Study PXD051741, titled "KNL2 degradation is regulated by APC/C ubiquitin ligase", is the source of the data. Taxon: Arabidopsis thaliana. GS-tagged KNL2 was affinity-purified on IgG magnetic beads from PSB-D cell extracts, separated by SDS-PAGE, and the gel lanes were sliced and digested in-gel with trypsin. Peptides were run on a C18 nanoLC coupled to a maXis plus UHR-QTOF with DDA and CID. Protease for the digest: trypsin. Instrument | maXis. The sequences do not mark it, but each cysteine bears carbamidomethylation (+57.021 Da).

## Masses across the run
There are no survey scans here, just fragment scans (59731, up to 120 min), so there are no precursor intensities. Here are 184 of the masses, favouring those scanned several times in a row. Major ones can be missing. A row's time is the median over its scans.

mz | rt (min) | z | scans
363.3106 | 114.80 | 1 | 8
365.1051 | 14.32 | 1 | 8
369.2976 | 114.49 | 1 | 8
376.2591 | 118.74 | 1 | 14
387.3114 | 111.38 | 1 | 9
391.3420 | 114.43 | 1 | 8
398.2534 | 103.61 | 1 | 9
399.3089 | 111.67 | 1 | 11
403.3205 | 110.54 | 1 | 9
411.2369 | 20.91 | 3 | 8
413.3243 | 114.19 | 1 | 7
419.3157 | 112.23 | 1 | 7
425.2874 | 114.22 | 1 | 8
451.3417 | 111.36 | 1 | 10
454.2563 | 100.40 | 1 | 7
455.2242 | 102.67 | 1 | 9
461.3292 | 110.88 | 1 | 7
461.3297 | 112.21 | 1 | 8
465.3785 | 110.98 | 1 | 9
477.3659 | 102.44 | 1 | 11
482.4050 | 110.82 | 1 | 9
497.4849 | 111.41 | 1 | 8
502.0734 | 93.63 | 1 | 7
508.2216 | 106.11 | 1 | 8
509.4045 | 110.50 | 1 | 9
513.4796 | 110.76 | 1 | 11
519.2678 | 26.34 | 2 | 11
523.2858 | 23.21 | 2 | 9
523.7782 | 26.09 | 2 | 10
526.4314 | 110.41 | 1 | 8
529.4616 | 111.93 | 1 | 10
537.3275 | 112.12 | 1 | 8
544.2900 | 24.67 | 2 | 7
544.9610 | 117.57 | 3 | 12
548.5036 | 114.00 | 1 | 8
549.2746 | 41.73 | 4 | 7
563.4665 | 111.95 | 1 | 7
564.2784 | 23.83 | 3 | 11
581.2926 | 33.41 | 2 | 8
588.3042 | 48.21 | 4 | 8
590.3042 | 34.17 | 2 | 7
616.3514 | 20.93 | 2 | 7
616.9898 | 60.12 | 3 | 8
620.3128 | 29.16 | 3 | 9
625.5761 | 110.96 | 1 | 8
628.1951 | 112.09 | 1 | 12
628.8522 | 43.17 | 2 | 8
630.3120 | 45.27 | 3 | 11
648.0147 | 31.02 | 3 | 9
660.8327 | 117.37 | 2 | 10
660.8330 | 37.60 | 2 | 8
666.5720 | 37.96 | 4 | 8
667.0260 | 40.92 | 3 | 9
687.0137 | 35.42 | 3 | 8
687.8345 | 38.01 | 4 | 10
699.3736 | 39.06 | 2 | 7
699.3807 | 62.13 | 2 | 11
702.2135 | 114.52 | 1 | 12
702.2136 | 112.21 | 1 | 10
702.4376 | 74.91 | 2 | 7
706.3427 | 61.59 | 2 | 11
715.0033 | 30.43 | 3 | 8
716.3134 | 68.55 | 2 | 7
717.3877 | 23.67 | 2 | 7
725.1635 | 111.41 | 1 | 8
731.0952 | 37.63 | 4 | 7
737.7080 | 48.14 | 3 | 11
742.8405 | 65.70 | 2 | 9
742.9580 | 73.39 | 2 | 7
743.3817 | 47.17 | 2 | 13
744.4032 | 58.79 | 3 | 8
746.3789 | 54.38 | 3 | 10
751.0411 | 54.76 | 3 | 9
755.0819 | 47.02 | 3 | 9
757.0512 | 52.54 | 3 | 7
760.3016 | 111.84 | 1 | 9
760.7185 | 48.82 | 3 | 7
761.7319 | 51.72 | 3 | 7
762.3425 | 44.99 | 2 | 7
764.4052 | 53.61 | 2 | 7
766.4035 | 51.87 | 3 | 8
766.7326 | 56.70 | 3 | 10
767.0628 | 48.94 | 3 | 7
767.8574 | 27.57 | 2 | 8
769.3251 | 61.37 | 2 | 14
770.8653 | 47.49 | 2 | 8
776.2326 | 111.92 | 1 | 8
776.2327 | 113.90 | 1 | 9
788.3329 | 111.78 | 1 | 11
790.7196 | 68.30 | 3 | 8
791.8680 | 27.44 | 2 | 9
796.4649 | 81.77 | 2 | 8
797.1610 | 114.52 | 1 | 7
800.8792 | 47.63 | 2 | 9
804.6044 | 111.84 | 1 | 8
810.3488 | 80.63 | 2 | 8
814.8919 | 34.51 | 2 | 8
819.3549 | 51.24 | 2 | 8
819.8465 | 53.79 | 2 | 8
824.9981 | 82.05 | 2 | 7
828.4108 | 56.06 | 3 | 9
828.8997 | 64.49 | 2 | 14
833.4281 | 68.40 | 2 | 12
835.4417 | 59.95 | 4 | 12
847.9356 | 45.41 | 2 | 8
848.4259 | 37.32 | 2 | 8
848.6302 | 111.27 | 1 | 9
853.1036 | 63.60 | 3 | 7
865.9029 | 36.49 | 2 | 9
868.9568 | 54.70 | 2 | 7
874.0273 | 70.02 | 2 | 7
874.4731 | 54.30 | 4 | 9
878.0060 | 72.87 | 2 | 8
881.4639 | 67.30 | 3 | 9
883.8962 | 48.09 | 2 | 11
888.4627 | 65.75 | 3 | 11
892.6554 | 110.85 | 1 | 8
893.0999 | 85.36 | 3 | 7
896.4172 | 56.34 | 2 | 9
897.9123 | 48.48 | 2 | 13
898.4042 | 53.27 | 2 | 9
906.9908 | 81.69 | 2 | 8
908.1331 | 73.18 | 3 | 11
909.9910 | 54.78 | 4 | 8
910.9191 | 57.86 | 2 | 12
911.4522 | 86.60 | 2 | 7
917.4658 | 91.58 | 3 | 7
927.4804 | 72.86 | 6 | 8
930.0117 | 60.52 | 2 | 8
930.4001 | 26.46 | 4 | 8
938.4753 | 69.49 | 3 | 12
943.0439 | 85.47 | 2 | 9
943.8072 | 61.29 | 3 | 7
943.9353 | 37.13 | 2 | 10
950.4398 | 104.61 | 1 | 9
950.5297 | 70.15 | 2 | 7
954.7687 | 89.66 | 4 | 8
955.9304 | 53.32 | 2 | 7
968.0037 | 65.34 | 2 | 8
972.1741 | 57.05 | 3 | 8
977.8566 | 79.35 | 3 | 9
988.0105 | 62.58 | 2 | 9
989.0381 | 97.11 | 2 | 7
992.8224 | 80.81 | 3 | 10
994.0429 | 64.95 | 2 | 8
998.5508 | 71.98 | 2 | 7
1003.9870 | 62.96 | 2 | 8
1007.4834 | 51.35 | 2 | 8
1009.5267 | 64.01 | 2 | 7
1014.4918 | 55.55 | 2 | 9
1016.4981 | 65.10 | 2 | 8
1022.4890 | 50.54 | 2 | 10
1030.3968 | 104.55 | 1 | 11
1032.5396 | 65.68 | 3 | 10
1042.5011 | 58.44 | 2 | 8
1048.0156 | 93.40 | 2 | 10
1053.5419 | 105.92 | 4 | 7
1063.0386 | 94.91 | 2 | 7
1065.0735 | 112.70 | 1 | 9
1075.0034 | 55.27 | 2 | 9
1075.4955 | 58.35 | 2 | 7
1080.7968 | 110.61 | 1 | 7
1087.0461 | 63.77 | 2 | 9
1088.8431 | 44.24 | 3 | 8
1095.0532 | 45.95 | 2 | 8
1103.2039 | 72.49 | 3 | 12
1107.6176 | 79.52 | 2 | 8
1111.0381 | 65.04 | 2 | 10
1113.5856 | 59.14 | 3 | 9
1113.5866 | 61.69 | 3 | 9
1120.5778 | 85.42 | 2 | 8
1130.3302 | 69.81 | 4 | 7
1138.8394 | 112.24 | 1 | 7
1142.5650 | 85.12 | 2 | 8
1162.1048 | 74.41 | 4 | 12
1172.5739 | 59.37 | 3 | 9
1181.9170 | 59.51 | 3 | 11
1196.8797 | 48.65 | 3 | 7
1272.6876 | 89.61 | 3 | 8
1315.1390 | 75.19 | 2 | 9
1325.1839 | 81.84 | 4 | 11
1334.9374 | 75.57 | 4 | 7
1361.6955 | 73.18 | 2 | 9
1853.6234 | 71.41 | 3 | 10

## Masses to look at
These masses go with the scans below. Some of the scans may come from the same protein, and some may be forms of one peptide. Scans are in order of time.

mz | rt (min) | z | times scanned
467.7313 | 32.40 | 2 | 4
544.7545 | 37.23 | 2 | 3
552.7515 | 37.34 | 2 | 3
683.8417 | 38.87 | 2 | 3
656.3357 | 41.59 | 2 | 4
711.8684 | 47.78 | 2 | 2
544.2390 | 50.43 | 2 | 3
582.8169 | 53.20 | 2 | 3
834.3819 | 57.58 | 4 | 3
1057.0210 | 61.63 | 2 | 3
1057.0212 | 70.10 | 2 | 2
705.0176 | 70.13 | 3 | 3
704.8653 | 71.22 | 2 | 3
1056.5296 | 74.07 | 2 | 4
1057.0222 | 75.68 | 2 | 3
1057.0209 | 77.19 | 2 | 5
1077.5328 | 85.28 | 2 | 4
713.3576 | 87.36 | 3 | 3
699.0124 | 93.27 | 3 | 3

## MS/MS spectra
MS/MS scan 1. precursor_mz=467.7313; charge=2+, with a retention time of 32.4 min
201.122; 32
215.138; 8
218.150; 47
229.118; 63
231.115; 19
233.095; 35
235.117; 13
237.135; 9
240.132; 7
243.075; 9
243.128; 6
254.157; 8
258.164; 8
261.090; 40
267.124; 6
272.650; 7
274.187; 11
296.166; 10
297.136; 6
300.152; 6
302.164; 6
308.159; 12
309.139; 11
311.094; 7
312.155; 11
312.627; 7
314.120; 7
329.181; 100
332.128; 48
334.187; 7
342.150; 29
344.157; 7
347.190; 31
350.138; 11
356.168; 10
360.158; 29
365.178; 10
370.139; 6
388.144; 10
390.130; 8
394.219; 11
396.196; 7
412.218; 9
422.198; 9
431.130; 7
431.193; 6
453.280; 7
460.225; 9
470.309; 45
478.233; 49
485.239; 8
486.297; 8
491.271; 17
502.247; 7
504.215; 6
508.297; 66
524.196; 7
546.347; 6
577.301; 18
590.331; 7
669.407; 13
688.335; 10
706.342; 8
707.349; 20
Best hit: DIEVMEAK
Assignment confidence: high, 99%
Close rivals: none
Protein: 26S proteasome non-ATPase regulatory subunit 2 homolog A (RPN1A, Q9SIV2) (or a close relative)
What each peak is: 329.18 is y3-H2O | 229.12 is b2 | 478.23 is y4 | 332.13 is internal-MEA | 218.15 is y2 | 201.12 is a2 | 347.19 is y3 | 342.15 is internal-EVM-H2O | 360.16 is internal-EVM | 577.30 is y5 | 688.34 is y6-H2O | 460.23 is y4-H2O | 706.34 is y6 | 431.19 is internal-VMEA

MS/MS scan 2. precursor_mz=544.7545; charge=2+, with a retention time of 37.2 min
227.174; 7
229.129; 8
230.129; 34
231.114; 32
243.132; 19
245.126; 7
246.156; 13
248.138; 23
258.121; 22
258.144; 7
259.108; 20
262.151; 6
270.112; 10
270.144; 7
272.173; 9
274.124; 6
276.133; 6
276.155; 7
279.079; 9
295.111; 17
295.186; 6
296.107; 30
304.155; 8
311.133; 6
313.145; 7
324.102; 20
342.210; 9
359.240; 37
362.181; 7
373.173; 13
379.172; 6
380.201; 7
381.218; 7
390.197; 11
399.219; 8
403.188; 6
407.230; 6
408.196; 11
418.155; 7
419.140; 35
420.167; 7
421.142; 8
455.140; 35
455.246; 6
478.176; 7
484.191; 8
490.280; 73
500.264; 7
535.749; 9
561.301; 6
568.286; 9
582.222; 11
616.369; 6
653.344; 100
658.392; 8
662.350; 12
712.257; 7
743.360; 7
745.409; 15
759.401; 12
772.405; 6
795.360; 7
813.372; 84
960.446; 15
Best hit: QFCYMIAR
Assignment confidence: high, 99%
Close rivals: none
Protein: 26S proteasome non-ATPase regulatory subunit 2 homolog A (RPN1A, Q9SIV2) (or a close relative)
What each peak is: 653.34 is y5 | 813.37 is y6 | 490.28 is y4 | 359.24 is y3 | 455.14 is internal-CYM | 419.14 is b3-NH3 | 296.11 is internal-CY-CO | 248.14 is a2 | 258.12 is b2-H2O | 259.11 is b2-NH3 | 324.10 is internal-CY | 295.11 is internal-YM | 960.45 is y7 | 246.16 is y2 | 408.20 is internal-YMI | 535.75 is precursor-H2O^2 | 342.21 is y3-NH3 | 229.13 is y2-NH3 | 418.16 is b3-H2O | 712.26 is b5-H2O | 276.13 is b2

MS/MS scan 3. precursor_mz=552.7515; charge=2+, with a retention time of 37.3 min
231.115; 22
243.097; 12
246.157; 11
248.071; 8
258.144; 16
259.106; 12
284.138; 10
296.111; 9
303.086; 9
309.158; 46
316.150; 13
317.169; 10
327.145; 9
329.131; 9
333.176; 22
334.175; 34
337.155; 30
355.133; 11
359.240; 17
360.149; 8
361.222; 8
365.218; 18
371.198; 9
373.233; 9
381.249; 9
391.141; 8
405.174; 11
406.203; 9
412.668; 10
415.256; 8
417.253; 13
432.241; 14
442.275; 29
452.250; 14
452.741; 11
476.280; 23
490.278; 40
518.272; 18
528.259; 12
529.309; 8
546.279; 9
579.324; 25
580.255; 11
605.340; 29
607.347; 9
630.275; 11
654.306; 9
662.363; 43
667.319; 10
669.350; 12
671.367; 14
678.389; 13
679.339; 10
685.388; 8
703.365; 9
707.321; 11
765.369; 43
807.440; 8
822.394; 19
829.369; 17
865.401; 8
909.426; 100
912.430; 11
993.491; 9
Relative to scan 2, this peptide measures about 15.99 Da heavier. The peaks in common include that scan's y2 and y3. Moved by the same mass: that scan's y5 to 669.35, y6 to 829.37.
Best hit: QFCYM[+15.9949]IAR
Assignment confidence: fairly high, 90%
Close rivals: none
Protein: 26S proteasome non-ATPase regulatory subunit 2 homolog A (RPN1A, Q9SIV2) (or a close relative)
What each peak is: 765.37 is y6-CH4SO | 605.34 is y5-CH4SO | 442.28 is y4-CH4SO | 829.37 is y6 | 359.24 is y3 | 669.35 is y5 | 259.11 is b2-NH3 | 246.16 is y2

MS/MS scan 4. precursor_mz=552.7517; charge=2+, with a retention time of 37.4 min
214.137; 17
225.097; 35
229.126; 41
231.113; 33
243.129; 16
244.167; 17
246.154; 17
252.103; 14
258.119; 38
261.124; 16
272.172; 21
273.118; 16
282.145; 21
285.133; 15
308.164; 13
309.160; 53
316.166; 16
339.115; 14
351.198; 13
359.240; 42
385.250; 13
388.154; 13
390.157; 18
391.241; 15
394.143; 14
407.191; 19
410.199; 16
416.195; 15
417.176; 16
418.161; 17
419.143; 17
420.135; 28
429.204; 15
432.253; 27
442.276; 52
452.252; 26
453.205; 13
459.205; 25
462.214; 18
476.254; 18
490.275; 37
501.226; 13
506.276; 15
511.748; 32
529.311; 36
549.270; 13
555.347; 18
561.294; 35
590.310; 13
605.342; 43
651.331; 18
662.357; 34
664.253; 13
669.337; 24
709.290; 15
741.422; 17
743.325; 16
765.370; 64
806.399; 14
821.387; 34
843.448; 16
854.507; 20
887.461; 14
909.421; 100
Same precursor as scan 3 and at about the same time. Shared peaks include that scan's y2, y3 and y5.
Best hit: QFCYM[+15.9949]IAR
Assignment confidence: fairly high, 90%
Close rivals: none
Protein: 26S proteasome non-ATPase regulatory subunit 2 homolog A (RPN1A, Q9SIV2) (or a close relative)
What each peak is: 765.37 is y6-CH4SO | 442.28 is y4-CH4SO | 605.34 is y5-CH4SO | 359.24 is y3 | 229.13 is y2-NH3 | 258.12 is b2-H2O | 669.34 is y5 | 419.14 is b3-NH3 | 246.15 is y2 | 418.16 is b3-H2O | 506.28 is y4

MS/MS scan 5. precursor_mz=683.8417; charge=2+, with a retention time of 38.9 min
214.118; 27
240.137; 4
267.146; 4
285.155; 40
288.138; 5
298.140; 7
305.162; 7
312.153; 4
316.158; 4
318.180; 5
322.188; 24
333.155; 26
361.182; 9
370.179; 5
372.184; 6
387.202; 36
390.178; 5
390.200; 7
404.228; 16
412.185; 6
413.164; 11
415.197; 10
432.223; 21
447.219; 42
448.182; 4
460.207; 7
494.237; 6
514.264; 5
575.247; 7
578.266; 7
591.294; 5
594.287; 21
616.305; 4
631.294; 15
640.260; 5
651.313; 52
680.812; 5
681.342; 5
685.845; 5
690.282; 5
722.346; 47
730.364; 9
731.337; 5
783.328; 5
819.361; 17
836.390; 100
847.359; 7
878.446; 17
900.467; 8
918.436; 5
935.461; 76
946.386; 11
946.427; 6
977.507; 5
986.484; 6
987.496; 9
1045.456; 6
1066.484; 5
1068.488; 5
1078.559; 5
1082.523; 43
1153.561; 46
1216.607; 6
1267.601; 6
Best hit: VNAFVNAGFGQDK
Assignment confidence: high, 99%
Close rivals: none
Protein: 26S proteasome non-ATPase regulatory subunit 2 homolog A (RPN1A, Q9SIV2) (or a close relative)
What each peak is: 836.39 is y8 | 935.46 is y9 | 651.31 is y6 | 722.35 is y7 | 1153.56 is y11 | 1082.52 is y10 | 447.22 is y4 | 285.16 is b3 | 214.12 is b2 | 333.16 is internal-NAF | 432.22 is b4 | 594.29 is y5 | 819.36 is y8-NH3 | 404.23 is a4 | 415.20 is b4-NH3 | 390.20 is y3 | 372.18 is y3-H2O | 1267.60 is y12 | 514.26 is b5-NH3 | 318.18 is internal-AFV | 918.44 is y9-NH3 | 390.18 is internal-NAGF | 448.18 is internal-FGQD | 267.15 is b3-H2O

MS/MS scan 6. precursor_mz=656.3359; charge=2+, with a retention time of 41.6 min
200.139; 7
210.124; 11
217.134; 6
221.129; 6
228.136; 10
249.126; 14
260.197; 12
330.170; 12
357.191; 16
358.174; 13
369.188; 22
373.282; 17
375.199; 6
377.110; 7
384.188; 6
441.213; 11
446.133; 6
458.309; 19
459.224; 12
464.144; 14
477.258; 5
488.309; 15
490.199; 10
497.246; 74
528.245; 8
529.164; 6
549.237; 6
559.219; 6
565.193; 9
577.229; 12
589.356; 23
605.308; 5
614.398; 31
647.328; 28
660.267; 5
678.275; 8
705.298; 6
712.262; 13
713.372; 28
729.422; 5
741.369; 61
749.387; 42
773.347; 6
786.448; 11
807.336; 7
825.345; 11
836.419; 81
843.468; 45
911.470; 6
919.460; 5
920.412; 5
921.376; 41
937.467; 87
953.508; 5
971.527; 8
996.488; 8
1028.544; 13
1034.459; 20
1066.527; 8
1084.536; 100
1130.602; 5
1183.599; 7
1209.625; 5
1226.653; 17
Best hit: QVFTSCTDLLK
Assignment confidence: high, 99%
Close rivals: none
Protein: 26S proteasome non-ATPase regulatory subunit 2 homolog A (RPN1A, Q9SIV2)
What each peak is: 1084.54 is y9 | 937.47 is y8 | 836.42 is y7 | 749.39 is y6 | 921.38 is b8-H2O | 647.33 is precursor-H2O^2 | 589.36 is y5 | 1034.46 is b9-H2O | 373.28 is y3 | 357.19 is b3-H2O | 488.31 is y4 | 464.14 is internal-SCTD | 358.17 is b3-NH3 | 459.22 is b4-NH3 | 260.20 is y2 | 210.12 is b2-H2O | 228.14 is b2 | 490.20 is internal-CTDL | 1066.53 is y9-H2O | 377.11 is internal-CTD | 1183.60 is y10 | 200.14 is a2 | 807.34 is b7-NH3 | 375.20 is b3 | 705.30 is b6-H2O | 919.46 is y8-H2O
Apparently also in the isolation window: RPDQPFPTGQGGDGVGLLR [z=3] - 369.19 is b3 | 458.31 is y4 | 497.25 is b4 | 614.40 is y6 | 729.42 is y7 | 741.37 is b6 | 786.45 is y8 | 843.47 is y9 | 971.53 is y10 | 996.49 is b9 | 1028.54 is y11 | 1226.65 is y13

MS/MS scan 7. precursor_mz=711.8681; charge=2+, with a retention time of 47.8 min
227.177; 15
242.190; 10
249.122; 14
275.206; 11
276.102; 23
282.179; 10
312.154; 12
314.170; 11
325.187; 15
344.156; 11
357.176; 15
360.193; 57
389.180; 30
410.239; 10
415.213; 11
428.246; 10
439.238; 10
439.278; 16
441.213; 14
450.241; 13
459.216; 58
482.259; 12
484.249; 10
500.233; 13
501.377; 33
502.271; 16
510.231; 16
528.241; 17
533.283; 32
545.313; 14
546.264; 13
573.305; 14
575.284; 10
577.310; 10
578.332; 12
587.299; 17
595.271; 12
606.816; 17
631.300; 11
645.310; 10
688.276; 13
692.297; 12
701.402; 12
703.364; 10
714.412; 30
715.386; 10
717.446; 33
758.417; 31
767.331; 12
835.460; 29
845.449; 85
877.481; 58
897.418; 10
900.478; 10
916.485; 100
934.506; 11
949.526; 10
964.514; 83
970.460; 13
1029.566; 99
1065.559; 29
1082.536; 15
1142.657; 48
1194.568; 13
Best hit: [-17.0265]-QVFTSCTDLLKK
Assignment confidence: high, 99%
Close rivals: none
Protein: 26S proteasome non-ATPase regulatory subunit 2 homolog A (RPN1A, Q9SIV2)
What each peak is: 964.51 is y8 | 877.48 is y7 | 459.22 is b4 | 501.38 is y4 | 717.45 is y6 | 533.28 is y9^2 | 1065.56 is y9 | 528.24 is b5-H2O | 606.82 is y10^2 | 441.21 is b4-H2O | 546.26 is b5 | 688.28 is b6-H2O | 275.21 is y2 | 439.24 is y7^2 | 703.36 is precursor-NH3^2

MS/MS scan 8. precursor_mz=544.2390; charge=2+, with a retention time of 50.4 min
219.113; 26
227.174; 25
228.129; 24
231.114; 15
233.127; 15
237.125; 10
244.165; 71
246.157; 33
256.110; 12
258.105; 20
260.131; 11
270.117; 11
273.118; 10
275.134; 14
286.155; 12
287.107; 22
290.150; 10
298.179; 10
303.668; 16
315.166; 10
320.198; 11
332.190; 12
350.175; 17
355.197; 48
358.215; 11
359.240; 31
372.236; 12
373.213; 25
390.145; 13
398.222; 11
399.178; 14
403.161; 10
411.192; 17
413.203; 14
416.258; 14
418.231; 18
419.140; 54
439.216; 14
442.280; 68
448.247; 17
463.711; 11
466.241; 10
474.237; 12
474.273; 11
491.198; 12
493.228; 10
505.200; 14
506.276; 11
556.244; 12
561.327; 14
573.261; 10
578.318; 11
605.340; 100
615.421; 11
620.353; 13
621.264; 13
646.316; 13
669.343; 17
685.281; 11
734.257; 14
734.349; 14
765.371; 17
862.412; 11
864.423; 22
Against scan 3, this peptide measures about 17.02 Da lighter. Shared peaks include scan 3's y2, y3 and y5.
Best hit: [-17.0265]-QFCYM[+15.9949]IAR
Assignment confidence: fairly high, 90%
Close rivals: none
Protein: 26S proteasome non-ATPase regulatory subunit 2 homolog A (RPN1A, Q9SIV2) (or a close relative)
What each peak is: 605.34 is y5-CH4SO | 442.28 is y4-CH4SO | 419.14 is b3 | 246.16 is y2 | 359.24 is y3 | 765.37 is y6-CH4SO | 669.34 is y5 | 231.11 is a2 | 506.28 is y4

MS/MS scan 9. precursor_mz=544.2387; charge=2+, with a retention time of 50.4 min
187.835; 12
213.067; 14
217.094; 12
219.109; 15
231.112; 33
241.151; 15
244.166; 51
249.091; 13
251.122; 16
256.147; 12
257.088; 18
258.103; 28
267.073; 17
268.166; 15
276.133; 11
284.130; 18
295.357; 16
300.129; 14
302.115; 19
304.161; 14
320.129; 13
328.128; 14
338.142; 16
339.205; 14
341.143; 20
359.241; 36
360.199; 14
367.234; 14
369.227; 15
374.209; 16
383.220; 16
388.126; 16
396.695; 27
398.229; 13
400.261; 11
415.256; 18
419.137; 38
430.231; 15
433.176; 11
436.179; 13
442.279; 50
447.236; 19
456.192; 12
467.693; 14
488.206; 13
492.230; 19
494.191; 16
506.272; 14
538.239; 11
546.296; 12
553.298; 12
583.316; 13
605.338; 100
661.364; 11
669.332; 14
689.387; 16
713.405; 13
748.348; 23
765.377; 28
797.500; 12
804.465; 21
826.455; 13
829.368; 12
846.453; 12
The same precursor as scan 8 and at about the same time. Shared peaks include that scan's b3, y3, y4 and y5.
Best hit: [-17.0265]-QFCYM[+15.9949]IAR
Assignment confidence: fairly high, 90%
Close rivals: none
Protein: 26S proteasome non-ATPase regulatory subunit 2 homolog A (RPN1A, Q9SIV2) (or a close relative)
What each peak is: 605.34 is y5-CH4SO | 442.28 is y4-CH4SO | 419.14 is b3 | 359.24 is y3 | 231.11 is a2 | 506.27 is y4 | 669.33 is y5 | 829.37 is y6

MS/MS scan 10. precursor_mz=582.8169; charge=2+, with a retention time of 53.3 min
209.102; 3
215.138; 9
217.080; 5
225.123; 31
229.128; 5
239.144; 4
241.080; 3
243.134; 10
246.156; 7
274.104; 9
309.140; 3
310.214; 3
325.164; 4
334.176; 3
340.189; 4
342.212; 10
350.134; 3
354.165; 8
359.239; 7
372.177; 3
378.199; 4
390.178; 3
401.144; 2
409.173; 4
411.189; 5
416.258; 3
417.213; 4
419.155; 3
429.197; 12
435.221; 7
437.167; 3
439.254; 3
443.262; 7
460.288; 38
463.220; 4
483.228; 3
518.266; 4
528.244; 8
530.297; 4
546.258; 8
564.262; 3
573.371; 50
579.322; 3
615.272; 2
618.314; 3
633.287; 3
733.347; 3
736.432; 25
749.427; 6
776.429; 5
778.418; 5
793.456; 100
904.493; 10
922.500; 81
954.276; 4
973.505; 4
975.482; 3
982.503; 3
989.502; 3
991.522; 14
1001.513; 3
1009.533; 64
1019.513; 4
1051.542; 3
Best hit: [+42.0106]-LSEGYLTLAR
Assignment confidence: fairly high, 85%
Close rivals: other - very low, 15%
Protein: 26S proteasome non-ATPase regulatory subunit 2 homolog A (RPN1A, Q9SIV2) (or a close relative)
What each peak is: 793.46 is y7 | 922.50 is y8 | 1009.53 is y9 | 573.37 is y5 | 460.29 is y4 | 225.12 is b2-H2O | 736.43 is y6 | 991.52 is y9-H2O | 429.20 is b4 | 243.13 is b2 | 342.21 is y3-NH3 | 904.49 is y8-H2O | 215.14 is a2 | 274.10 is internal-SEG | 354.17 is b3-H2O | 359.24 is y3 | 246.16 is y2 | 435.22 is internal-GYLT | 443.26 is y4-NH3 | 229.13 is y2-NH3 | 217.08 is internal-SE | 776.43 is y7-NH3 | 411.19 is b4-H2O | 463.22 is internal-EGYL | 378.20 is internal-YLT | 350.13 is internal-EGY | 437.17 is internal-SEGY | 334.18 is internal-GYL | 372.18 is b3

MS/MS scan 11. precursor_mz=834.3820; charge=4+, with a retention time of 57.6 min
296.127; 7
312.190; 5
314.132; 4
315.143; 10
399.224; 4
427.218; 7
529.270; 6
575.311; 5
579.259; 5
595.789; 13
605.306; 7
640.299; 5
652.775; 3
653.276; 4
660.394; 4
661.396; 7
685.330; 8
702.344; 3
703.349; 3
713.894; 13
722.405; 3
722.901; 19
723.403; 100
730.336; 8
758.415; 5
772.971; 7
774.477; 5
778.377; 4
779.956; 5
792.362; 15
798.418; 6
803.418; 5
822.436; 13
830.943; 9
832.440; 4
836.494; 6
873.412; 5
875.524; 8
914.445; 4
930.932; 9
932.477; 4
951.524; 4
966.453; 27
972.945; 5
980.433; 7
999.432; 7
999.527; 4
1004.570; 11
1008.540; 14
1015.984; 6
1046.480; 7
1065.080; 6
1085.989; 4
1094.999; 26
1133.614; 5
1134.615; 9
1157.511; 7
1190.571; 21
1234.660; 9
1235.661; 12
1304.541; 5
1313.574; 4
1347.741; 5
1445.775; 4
Best hit: HGITFELDDEM[+15.9949]VADDDDREALQDIVNNTK
Assignment confidence: fairly high, 90%
Close rivals: none
Protein: 26S proteasome non-ATPase regulatory subunit 2 homolog A (RPN1A, Q9SIV2)
What each peak is: 966.45 is y17^2 | 930.93 is y16^2 | 685.33 is b6 | 1157.51 is b10 | 798.42 is b7 | 1015.98 is y18^2 | 1304.54 is b11 | 579.26 is b10^2 | 873.41 is y15^2 | 575.31 is y5 | 803.42 is y7 | 914.45 is y8-NH3 | 653.28 is b11^2 M+1 | 652.78 is b11^2

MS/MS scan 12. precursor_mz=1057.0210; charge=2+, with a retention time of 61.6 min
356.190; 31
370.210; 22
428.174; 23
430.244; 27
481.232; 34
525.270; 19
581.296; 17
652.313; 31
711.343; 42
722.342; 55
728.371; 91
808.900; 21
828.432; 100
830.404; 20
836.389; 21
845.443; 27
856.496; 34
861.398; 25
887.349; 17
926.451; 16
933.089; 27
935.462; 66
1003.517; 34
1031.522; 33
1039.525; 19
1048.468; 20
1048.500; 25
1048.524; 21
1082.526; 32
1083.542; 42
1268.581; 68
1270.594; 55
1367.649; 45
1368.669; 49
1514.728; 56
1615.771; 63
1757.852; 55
Compared with scan 5, the neutral mass is about 746.36 Da heavier. Recurring here: that scan's y7, y8, y9 and y10. Shifted by that mass: scan 5's b3 to 1031.52 (b10 here).
Best hit: QNLAATFVN[+0.9840]AFVNAGFGQDK
Assignment confidence: fairly high, 85%
Close rivals: other - very low, 15%
Protein: 26S proteasome non-ATPase regulatory subunit 2 homolog A (RPN1A, Q9SIV2)
What each peak is: 828.43 is b8-NH3 | 728.37 is b7-H2O | 1268.58 is y12 | 935.46 is y9 | 1615.77 is y15 | 1514.73 is y14 | 722.34 is y7 | 1757.85 is y17 | 1367.65 is y13 | 481.23 is b5-NH3 | 1003.52 is a10 | 1031.52 is b10 | 1082.53 is y10 | 356.19 is b3 | 845.44 is b8 | 1048.50 is precursor-NH3^2 | 370.21 is internal-NLAA | 836.39 is y8 | 581.30 is b6-H2O

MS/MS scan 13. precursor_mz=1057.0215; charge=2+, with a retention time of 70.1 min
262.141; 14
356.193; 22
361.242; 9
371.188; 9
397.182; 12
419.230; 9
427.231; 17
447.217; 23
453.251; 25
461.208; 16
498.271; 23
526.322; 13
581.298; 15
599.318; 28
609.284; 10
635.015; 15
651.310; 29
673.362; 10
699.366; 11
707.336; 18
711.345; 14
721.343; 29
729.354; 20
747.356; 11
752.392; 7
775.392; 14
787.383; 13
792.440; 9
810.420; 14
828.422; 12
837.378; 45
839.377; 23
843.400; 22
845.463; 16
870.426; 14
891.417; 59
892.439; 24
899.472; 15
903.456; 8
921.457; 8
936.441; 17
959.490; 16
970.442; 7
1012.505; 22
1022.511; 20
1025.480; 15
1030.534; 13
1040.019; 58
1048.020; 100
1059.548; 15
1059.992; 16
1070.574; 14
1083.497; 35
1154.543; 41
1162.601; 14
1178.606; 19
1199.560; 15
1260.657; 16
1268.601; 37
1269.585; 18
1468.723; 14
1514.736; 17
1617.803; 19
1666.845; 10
Same precursor as scan 12, but 8 min later. A modification may sit on another residue here, which would move the fragments between the two sites. The peaks in common include that scan's b3, y12 and y14.
Best hit: QNLAATFVNAFVN[+0.9840]AGFGQDK
Assignment confidence: fairly high, 95%
Close rivals: none
Protein: 26S proteasome non-ATPase regulatory subunit 2 homolog A (RPN1A, Q9SIV2)
What each peak is: 1048.02 is precursor-H2O^2 | 837.38 is y8 | 1154.54 is y11 | 1268.60 is y12 | 1083.50 is y10 | 651.31 is y6 | 599.32 is b6 | 447.22 is y4 | 498.27 is b5 | 356.19 is b3 | 1012.51 is b10-H2O | 729.35 is b7-NH3 | 427.23 is b4 | 936.44 is y9 | 1514.74 is y14 | 959.49 is b9 | 845.46 is b8 | 581.30 is b6-H2O | 262.14 is y2 | 870.43 is y17-H2O^2 | 1030.53 is b10 | 828.42 is b8-NH3 | 1666.85 is b16 | 419.23 is internal-ATFV

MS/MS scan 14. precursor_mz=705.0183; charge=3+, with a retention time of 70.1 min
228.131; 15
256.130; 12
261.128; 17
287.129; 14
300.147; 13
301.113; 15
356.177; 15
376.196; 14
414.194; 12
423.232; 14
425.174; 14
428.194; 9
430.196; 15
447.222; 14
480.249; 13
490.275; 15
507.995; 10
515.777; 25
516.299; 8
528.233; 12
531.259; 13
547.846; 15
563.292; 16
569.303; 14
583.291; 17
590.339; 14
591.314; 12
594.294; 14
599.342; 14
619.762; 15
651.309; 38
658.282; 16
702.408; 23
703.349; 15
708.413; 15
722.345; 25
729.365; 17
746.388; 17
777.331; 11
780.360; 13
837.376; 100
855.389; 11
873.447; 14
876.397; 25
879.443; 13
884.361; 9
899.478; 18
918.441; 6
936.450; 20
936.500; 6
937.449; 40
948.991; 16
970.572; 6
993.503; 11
Same neutral mass as scan 13, at another charge and at about the same time. The peaks in common include that scan's y4, y6, y8 and y9.
Best hit: QNLAATFVNAFVN[+0.9840]AGFGQDK
Assignment confidence: fairly high, 90%
Close rivals: none
Protein: 26S proteasome non-ATPase regulatory subunit 2 homolog A (RPN1A, Q9SIV2)
What each peak is: 837.38 is y8 | 651.31 is y6 | 722.35 is y7 | 936.45 is y9 | 729.37 is b7-NH3 | 746.39 is b7 | 301.11 is internal-GQD | 430.20 is y4-NH3 | 447.22 is y4 | 594.29 is y5 | 480.25 is b5-H2O | 879.44 is y17^2 | 918.44 is y9-H2O

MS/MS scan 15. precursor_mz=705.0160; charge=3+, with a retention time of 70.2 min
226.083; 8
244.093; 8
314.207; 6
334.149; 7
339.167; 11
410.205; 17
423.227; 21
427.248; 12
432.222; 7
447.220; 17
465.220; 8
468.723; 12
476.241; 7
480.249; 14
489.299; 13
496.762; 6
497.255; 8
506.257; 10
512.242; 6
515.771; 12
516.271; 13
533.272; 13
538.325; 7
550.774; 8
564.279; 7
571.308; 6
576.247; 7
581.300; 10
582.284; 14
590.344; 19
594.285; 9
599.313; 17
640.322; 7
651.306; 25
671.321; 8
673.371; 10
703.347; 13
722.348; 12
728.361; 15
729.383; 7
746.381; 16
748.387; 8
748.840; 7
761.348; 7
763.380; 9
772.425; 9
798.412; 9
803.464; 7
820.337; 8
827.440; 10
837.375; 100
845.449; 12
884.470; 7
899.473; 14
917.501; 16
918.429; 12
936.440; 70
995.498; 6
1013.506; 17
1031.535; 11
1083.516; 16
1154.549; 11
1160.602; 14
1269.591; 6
The same neutral mass as scan 13, in a different charge state and at about the same time. Shared peaks include that scan's b6, b8, y4, y6, y8, y9, y10 and y11.
Best hit: QNLAATFVNAFVN[+0.9840]AGFGQDK
Assignment confidence: high, 99%
Close rivals: none
Protein: 26S proteasome non-ATPase regulatory subunit 2 homolog A (RPN1A, Q9SIV2)
What each peak is: 837.38 is y8 | 936.44 is y9 | 651.31 is y6 | 599.31 is b6 | 1013.51 is b10-NH3 | 447.22 is y4 | 410.21 is b4-NH3 | 1083.52 is y10 | 746.38 is b7 | 728.36 is b7-H2O | 582.28 is b6-NH3 | 480.25 is b5-H2O | 468.72 is y9^2 | 722.35 is y7 | 918.43 is y9-H2O | 845.45 is b8 | 339.17 is b3-NH3 | 1154.55 is y11 | 581.30 is b6-H2O | 827.44 is b8-H2O | 594.29 is y5 | 820.34 is y8-NH3 | 226.08 is b2-NH3 | 244.09 is internal-QD | 432.22 is internal-FVNA

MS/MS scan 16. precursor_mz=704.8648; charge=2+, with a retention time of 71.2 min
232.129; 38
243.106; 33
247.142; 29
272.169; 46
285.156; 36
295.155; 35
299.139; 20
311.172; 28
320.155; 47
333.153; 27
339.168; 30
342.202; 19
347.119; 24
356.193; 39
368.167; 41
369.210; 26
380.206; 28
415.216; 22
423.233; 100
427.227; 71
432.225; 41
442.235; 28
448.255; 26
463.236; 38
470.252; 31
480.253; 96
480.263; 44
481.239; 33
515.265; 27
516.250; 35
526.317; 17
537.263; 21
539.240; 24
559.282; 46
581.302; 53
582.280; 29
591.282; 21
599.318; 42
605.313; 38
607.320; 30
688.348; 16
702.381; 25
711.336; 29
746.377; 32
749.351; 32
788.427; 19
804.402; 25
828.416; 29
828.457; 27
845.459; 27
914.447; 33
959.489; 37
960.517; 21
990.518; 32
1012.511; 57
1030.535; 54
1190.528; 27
Against scan 15, the neutral mass is about 704.31 Da lighter. Recurring here: scan 15's b6, b7 and b8. Moved by the same mass: scan 15's y9 to 232.13 (y2 here).
Best hit: QNLAATFVNAFVN
Assignment confidence: high, 99%
Close rivals: none
Protein: 26S proteasome non-ATPase regulatory subunit 2 homolog A (RPN1A, Q9SIV2)
What each peak is: 480.25 is b5-H2O | 427.23 is b4 | 1012.51 is b10-H2O | 1030.54 is b10 | 581.30 is b6-H2O | 599.32 is b6 | 432.23 is y4-H2O | 356.19 is b3 | 232.13 is y2 | 959.49 is b9 | 285.16 is internal-VNA | 243.11 is b2 | 481.24 is b5-NH3 | 746.38 is b7 | 339.17 is b3-NH3 | 582.28 is b6-NH3 | 828.42 is b8-NH3 | 333.15 is internal-NAF | 845.46 is b8

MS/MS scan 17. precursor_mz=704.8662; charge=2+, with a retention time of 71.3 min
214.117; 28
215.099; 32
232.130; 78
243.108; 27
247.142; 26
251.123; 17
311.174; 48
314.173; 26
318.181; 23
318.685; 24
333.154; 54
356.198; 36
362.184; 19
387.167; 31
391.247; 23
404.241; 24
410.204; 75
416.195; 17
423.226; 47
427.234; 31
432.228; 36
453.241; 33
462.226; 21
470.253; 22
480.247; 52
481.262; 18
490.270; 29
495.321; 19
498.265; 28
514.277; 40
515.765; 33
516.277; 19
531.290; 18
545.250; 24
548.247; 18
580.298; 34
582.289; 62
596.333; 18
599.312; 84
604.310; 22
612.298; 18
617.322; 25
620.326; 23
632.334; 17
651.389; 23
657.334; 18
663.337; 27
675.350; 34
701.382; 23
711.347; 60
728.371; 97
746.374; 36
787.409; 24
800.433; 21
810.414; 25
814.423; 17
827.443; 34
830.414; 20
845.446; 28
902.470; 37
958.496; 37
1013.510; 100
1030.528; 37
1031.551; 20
Same precursor as scan 16 and at about the same time. The peaks in common include that scan's b2, b3, b4, b6, b7, b8, b10 and y2.
Best hit: QNLAATFVNAFVN
Assignment confidence: high, 99%
Close rivals: none
Protein: 26S proteasome non-ATPase regulatory subunit 2 homolog A (RPN1A, Q9SIV2)
What each peak is: 1013.51 is b10-NH3 | 728.37 is b7-H2O | 599.31 is b6 | 232.13 is y2 | 410.20 is b4-NH3 | 582.29 is b6-NH3 | 333.15 is internal-NAF | 1030.53 is b10 | 356.20 is b3 | 746.37 is b7 | 827.44 is b8-H2O | 215.10 is y2-NH3 | 427.23 is b4 | 214.12 is y2-H2O | 845.45 is b8 | 498.27 is b5 | 663.34 is y6 | 243.11 is b2 | 810.41 is y7 | 318.18 is internal-AFV

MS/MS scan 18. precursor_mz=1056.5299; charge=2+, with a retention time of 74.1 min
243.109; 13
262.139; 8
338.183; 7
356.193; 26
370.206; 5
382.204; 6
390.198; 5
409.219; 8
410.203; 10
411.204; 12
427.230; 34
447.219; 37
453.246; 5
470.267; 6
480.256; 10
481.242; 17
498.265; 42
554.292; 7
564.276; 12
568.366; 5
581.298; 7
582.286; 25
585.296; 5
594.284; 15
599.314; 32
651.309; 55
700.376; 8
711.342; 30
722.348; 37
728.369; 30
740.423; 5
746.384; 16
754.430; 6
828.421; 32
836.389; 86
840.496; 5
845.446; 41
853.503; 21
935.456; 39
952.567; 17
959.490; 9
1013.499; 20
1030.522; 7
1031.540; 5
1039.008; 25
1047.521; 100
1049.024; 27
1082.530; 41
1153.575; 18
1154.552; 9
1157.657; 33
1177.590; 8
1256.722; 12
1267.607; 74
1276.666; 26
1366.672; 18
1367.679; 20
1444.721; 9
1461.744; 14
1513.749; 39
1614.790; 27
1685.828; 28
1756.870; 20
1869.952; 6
Relative to scan 15, this peptide measures about 0.98 Da lighter. The peaks in common include scan 15's b6, b7, b8, y4, y5, y6 and y7. Shifted by that mass: scan 15's y8 to 836.39, y9 to 935.46, y10 to 1082.53, y11 to 1153.58.
Best hit: QNLAATFVNAFVNAGFGQDK
Assignment confidence: high, 99%
Close rivals: none
Protein: 26S proteasome non-ATPase regulatory subunit 2 homolog A (RPN1A, Q9SIV2)
What each peak is: 1047.52 is precursor-H2O^2 | 836.39 is y8 | 1267.61 is y12 | 651.31 is y6 | 498.27 is b5 | 1082.53 is y10 | 845.45 is b8 | 1513.75 is y14 | 935.46 is y9 | 722.35 is y7 | 447.22 is y4 | 427.23 is b4 | 828.42 is b8-NH3 | 599.31 is b6 | 728.37 is b7-H2O | 1685.83 is y16 | 1614.79 is y15 | 1276.67 is b12 | 356.19 is b3 | 582.29 is b6-NH3 | 1013.50 is b10-NH3 | 1367.68 is y13 M+1 | 1756.87 is y17 | 1366.67 is y13 | 1153.58 is y11 | 481.24 is b5-NH3 | 746.38 is b7 | 594.28 is y5 | 1461.74 is b14 | 243.11 is b2 | 480.26 is b5-H2O | 410.20 is b4-NH3 | 959.49 is b9 | 1444.72 is b14-NH3 | 262.14 is y2 | 409.22 is b4-H2O | 1177.59 is b11 | 581.30 is b6-H2O | 1030.52 is b10 | 338.18 is b3-H2O | 1869.95 is y18 | 390.20 is y3 | 370.21 is internal-NLAA
Apparently also in the isolation window: ILVIEEGVVPIPIIGADAYK [z=2] - 568.37 is b5 | 754.43 is b7 | 853.50 is b8 | 952.57 is b9 | 1157.66 is y11 | 1256.72 is y12

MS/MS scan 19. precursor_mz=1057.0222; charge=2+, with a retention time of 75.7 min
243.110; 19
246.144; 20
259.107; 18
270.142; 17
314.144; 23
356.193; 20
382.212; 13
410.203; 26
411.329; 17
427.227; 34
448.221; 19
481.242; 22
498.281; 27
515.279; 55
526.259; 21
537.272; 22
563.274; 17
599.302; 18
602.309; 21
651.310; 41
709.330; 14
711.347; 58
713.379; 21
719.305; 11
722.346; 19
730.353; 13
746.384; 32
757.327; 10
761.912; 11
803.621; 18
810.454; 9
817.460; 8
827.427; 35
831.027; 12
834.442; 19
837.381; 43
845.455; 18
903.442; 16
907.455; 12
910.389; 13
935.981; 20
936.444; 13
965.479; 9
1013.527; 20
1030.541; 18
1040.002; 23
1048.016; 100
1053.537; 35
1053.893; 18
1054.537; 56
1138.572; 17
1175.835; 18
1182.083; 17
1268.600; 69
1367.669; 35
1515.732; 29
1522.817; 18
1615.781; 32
Same precursor as scan 13, but 6 min later. Shared peaks include scan 13's b3, b4, b8, b10, y6, y8, y9 and y12.
Best hit: QNLAATFVNAFVN[+0.9840]AGFGQDK
Assignment confidence: high, 98%
Close rivals: none
Protein: 26S proteasome non-ATPase regulatory subunit 2 homolog A (RPN1A, Q9SIV2)
What each peak is: 1048.02 is precursor-H2O^2 | 1268.60 is y12 | 837.38 is y8 | 651.31 is y6 | 1367.67 is y13 | 827.43 is b8-H2O | 427.23 is b4 | 746.38 is b7 | 1615.78 is y15 | 410.20 is b4-NH3 | 481.24 is b5-NH3 | 935.98 is y18^2 | 356.19 is b3 | 722.35 is y7 | 243.11 is b2 | 845.46 is b8 | 1030.54 is b10 | 936.44 is y9 | 817.46 is a8

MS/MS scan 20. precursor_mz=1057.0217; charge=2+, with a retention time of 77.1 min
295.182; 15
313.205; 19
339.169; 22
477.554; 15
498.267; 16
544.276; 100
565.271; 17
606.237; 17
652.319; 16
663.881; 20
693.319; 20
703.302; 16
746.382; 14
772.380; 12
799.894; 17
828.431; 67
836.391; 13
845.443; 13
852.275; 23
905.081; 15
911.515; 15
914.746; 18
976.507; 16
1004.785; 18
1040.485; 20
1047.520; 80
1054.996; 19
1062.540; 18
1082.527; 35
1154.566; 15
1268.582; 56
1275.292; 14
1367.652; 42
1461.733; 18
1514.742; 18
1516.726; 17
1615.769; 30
The same precursor as scan 13, but 7 min later. A modification may sit on another residue here, which would move the fragments between the two sites. Recurring here: that scan's b5, b8, y12 and y14.
Best hit: QNLAATFVN[+0.9840]AFVNAGFGQDK
Assignment confidence: medium, 80%
Close rivals: other - very low, 20%
Protein: 26S proteasome non-ATPase regulatory subunit 2 homolog A (RPN1A, Q9SIV2), if the peptide is right
What each peak is: 828.43 is b8-NH3 | 1268.58 is y12 | 1367.65 is y13 | 1082.53 is y10 | 1615.77 is y15 | 339.17 is b3-NH3 | 1514.74 is y14 | 498.27 is b5 | 746.38 is b7 | 836.39 is y8 | 845.44 is b8

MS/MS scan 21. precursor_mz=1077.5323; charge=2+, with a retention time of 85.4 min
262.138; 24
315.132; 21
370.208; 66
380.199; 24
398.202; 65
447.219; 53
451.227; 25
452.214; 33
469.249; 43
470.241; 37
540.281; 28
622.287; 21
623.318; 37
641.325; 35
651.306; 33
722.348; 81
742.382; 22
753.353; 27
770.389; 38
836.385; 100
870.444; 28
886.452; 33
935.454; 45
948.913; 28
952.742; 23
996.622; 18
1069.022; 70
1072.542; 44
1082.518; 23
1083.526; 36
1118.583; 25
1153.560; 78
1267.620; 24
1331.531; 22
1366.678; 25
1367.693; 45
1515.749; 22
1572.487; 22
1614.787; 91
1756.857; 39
Against scan 18, this peptide measures about 42.00 Da heavier. The peaks in common include scan 18's y8, y9, y10, y11, y12, y13, y15 and y17. Shifted by that mass: scan 18's b3 to 398.20, b5 to 540.28, b6 to 641.33, b10 to 1072.54.
Best hit: [+42.0106]-QNLAATFVNAFVNAGFGQDK
Assignment confidence: medium, 80%
Close rivals: other - very low, 20%
Protein: 26S proteasome non-ATPase regulatory subunit 2 homolog A (RPN1A, Q9SIV2), if the peptide is right
What each peak is: 836.39 is y8 | 1614.79 is y15 | 722.35 is y7 | 1153.56 is y11 | 1069.02 is precursor-NH3^2 | 370.21 is a3 | 398.20 is b3 | 447.22 is y4 | 935.45 is y9 | 1072.54 is b10 | 1756.86 is y17 | 770.39 is b7-H2O | 623.32 is b6-H2O | 641.33 is b6 | 651.31 is y6 | 452.21 is b4-NH3 | 870.44 is b8-NH3 | 540.28 is b5 | 451.23 is b4-H2O | 1366.68 is y13 | 1267.62 is y12 | 380.20 is b3-H2O | 262.14 is y2 | 1082.52 is y10

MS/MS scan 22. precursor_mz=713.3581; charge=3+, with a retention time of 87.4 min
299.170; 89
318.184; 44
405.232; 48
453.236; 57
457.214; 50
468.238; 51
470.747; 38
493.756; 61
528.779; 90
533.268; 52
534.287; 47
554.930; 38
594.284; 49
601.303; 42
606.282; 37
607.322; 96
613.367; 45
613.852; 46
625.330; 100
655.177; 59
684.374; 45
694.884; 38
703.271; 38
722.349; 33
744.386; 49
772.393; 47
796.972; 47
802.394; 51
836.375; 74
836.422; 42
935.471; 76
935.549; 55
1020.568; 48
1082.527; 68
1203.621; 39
Best hit: [+26.0157]-QNLAATFVNAFVNAGFGQDK
Assignment confidence: low, 40%
Close rivals: other - low, 60%
Protein: 26S proteasome non-ATPase regulatory subunit 2 homolog A (RPN1A, Q9SIV2), if the peptide is right
What each peak is: 625.33 is b6 | 607.32 is b6-H2O | 299.17 is internal-NLA | 935.47 is y9 | 836.38 is y8 | 1082.53 is y10 | 468.24 is y9^2 | 594.28 is y5 | 772.39 is b7 | 318.18 is internal-AFV | 1203.62 is b11 | 722.35 is y7

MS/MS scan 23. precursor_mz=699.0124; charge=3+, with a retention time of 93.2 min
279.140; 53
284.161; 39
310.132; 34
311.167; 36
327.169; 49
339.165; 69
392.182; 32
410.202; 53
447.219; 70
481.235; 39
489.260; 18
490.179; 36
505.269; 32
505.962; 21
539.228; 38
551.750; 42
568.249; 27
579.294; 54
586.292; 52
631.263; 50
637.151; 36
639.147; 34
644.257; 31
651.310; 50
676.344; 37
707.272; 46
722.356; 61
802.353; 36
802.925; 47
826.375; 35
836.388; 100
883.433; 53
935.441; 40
Relative to scan 18, this peptide measures about 17.03 Da lighter. Recurring here: that scan's y4, y6, y7, y8 and y9. Shifted by that mass: scan 18's b3 to 339.17, b4 to 410.20, b5 to 481.24.
Best hit: [-17.0265]-QNLAATFVNAFVNAGFGQDK
Assignment confidence: fairly high, 90%
Close rivals: none
Protein: 26S proteasome non-ATPase regulatory subunit 2 homolog A (RPN1A, Q9SIV2)
What each peak is: 836.39 is y8 | 447.22 is y4 | 339.17 is b3 | 722.36 is y7 | 410.20 is b4 | 586.29 is y17^3 | 651.31 is y6 | 935.44 is y9 | 481.24 is b5 | 311.17 is a3

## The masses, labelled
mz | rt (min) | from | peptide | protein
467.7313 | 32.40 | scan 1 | DIEVMEAK | RPN1A (or a close relative)
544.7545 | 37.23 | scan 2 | QFCYMIAR | RPN1A (or a close relative)
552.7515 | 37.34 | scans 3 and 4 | QFCYM[+15.9949]IAR | RPN1A (or a close relative)
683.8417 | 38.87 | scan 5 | VNAFVNAGFGQDK | RPN1A (or a close relative)
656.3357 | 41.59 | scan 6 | QVFTSCTDLLK | RPN1A
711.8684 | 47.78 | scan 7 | [-17.0265]-QVFTSCTDLLKK | RPN1A
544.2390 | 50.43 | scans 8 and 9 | [-17.0265]-QFCYM[+15.9949]IAR | RPN1A (or a close relative)
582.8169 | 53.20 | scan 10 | [+42.0106]-LSEGYLTLAR | RPN1A (or a close relative)
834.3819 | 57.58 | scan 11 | HGITFELDDEM[+15.9949]VADDDDREALQDIVNNTK | RPN1A
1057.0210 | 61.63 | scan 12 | QNLAATFVN[+0.9840]AFVNAGFGQDK | RPN1A
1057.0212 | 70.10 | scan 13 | QNLAATFVNAFVN[+0.9840]AGFGQDK | RPN1A
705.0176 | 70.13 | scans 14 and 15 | QNLAATFVNAFVN[+0.9840]AGFGQDK | RPN1A
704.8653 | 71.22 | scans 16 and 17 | QNLAATFVNAFVN | RPN1A
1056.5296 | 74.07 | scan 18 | QNLAATFVNAFVNAGFGQDK | RPN1A
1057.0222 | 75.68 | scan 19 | QNLAATFVNAFVN[+0.9840]AGFGQDK | RPN1A
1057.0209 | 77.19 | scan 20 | QNLAATFVN[+0.9840]AFVNAGFGQDK (uncertain) | RPN1A, if the peptide is right
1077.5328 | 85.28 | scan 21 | [+42.0106]-QNLAATFVNAFVNAGFGQDK (uncertain) | RPN1A, if the peptide is right
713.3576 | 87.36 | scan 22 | [+26.0157]-QNLAATFVNAFVNAGFGQDK (only a guess) | RPN1A, if the peptide is right
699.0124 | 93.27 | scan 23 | [-17.0265]-QNLAATFVNAFVNAGFGQDK | RPN1A

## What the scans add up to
- Scans 1, 2, 3, 4, 5, 6, 7, 8, 9, 10, 11, 12, 13, 14, 15, 16, 17, 18, 19 and 23: 9 peptides of 26S proteasome non-ATPase regulatory subunit 2 homolog A (RPN1A, Q9SIV2). These scans cover residues 275-286, 288-342 and 368-387 of its 891 residues. 4 of the peptides could also come from a close relative. Scans 20, 21 and 22 may belong here too.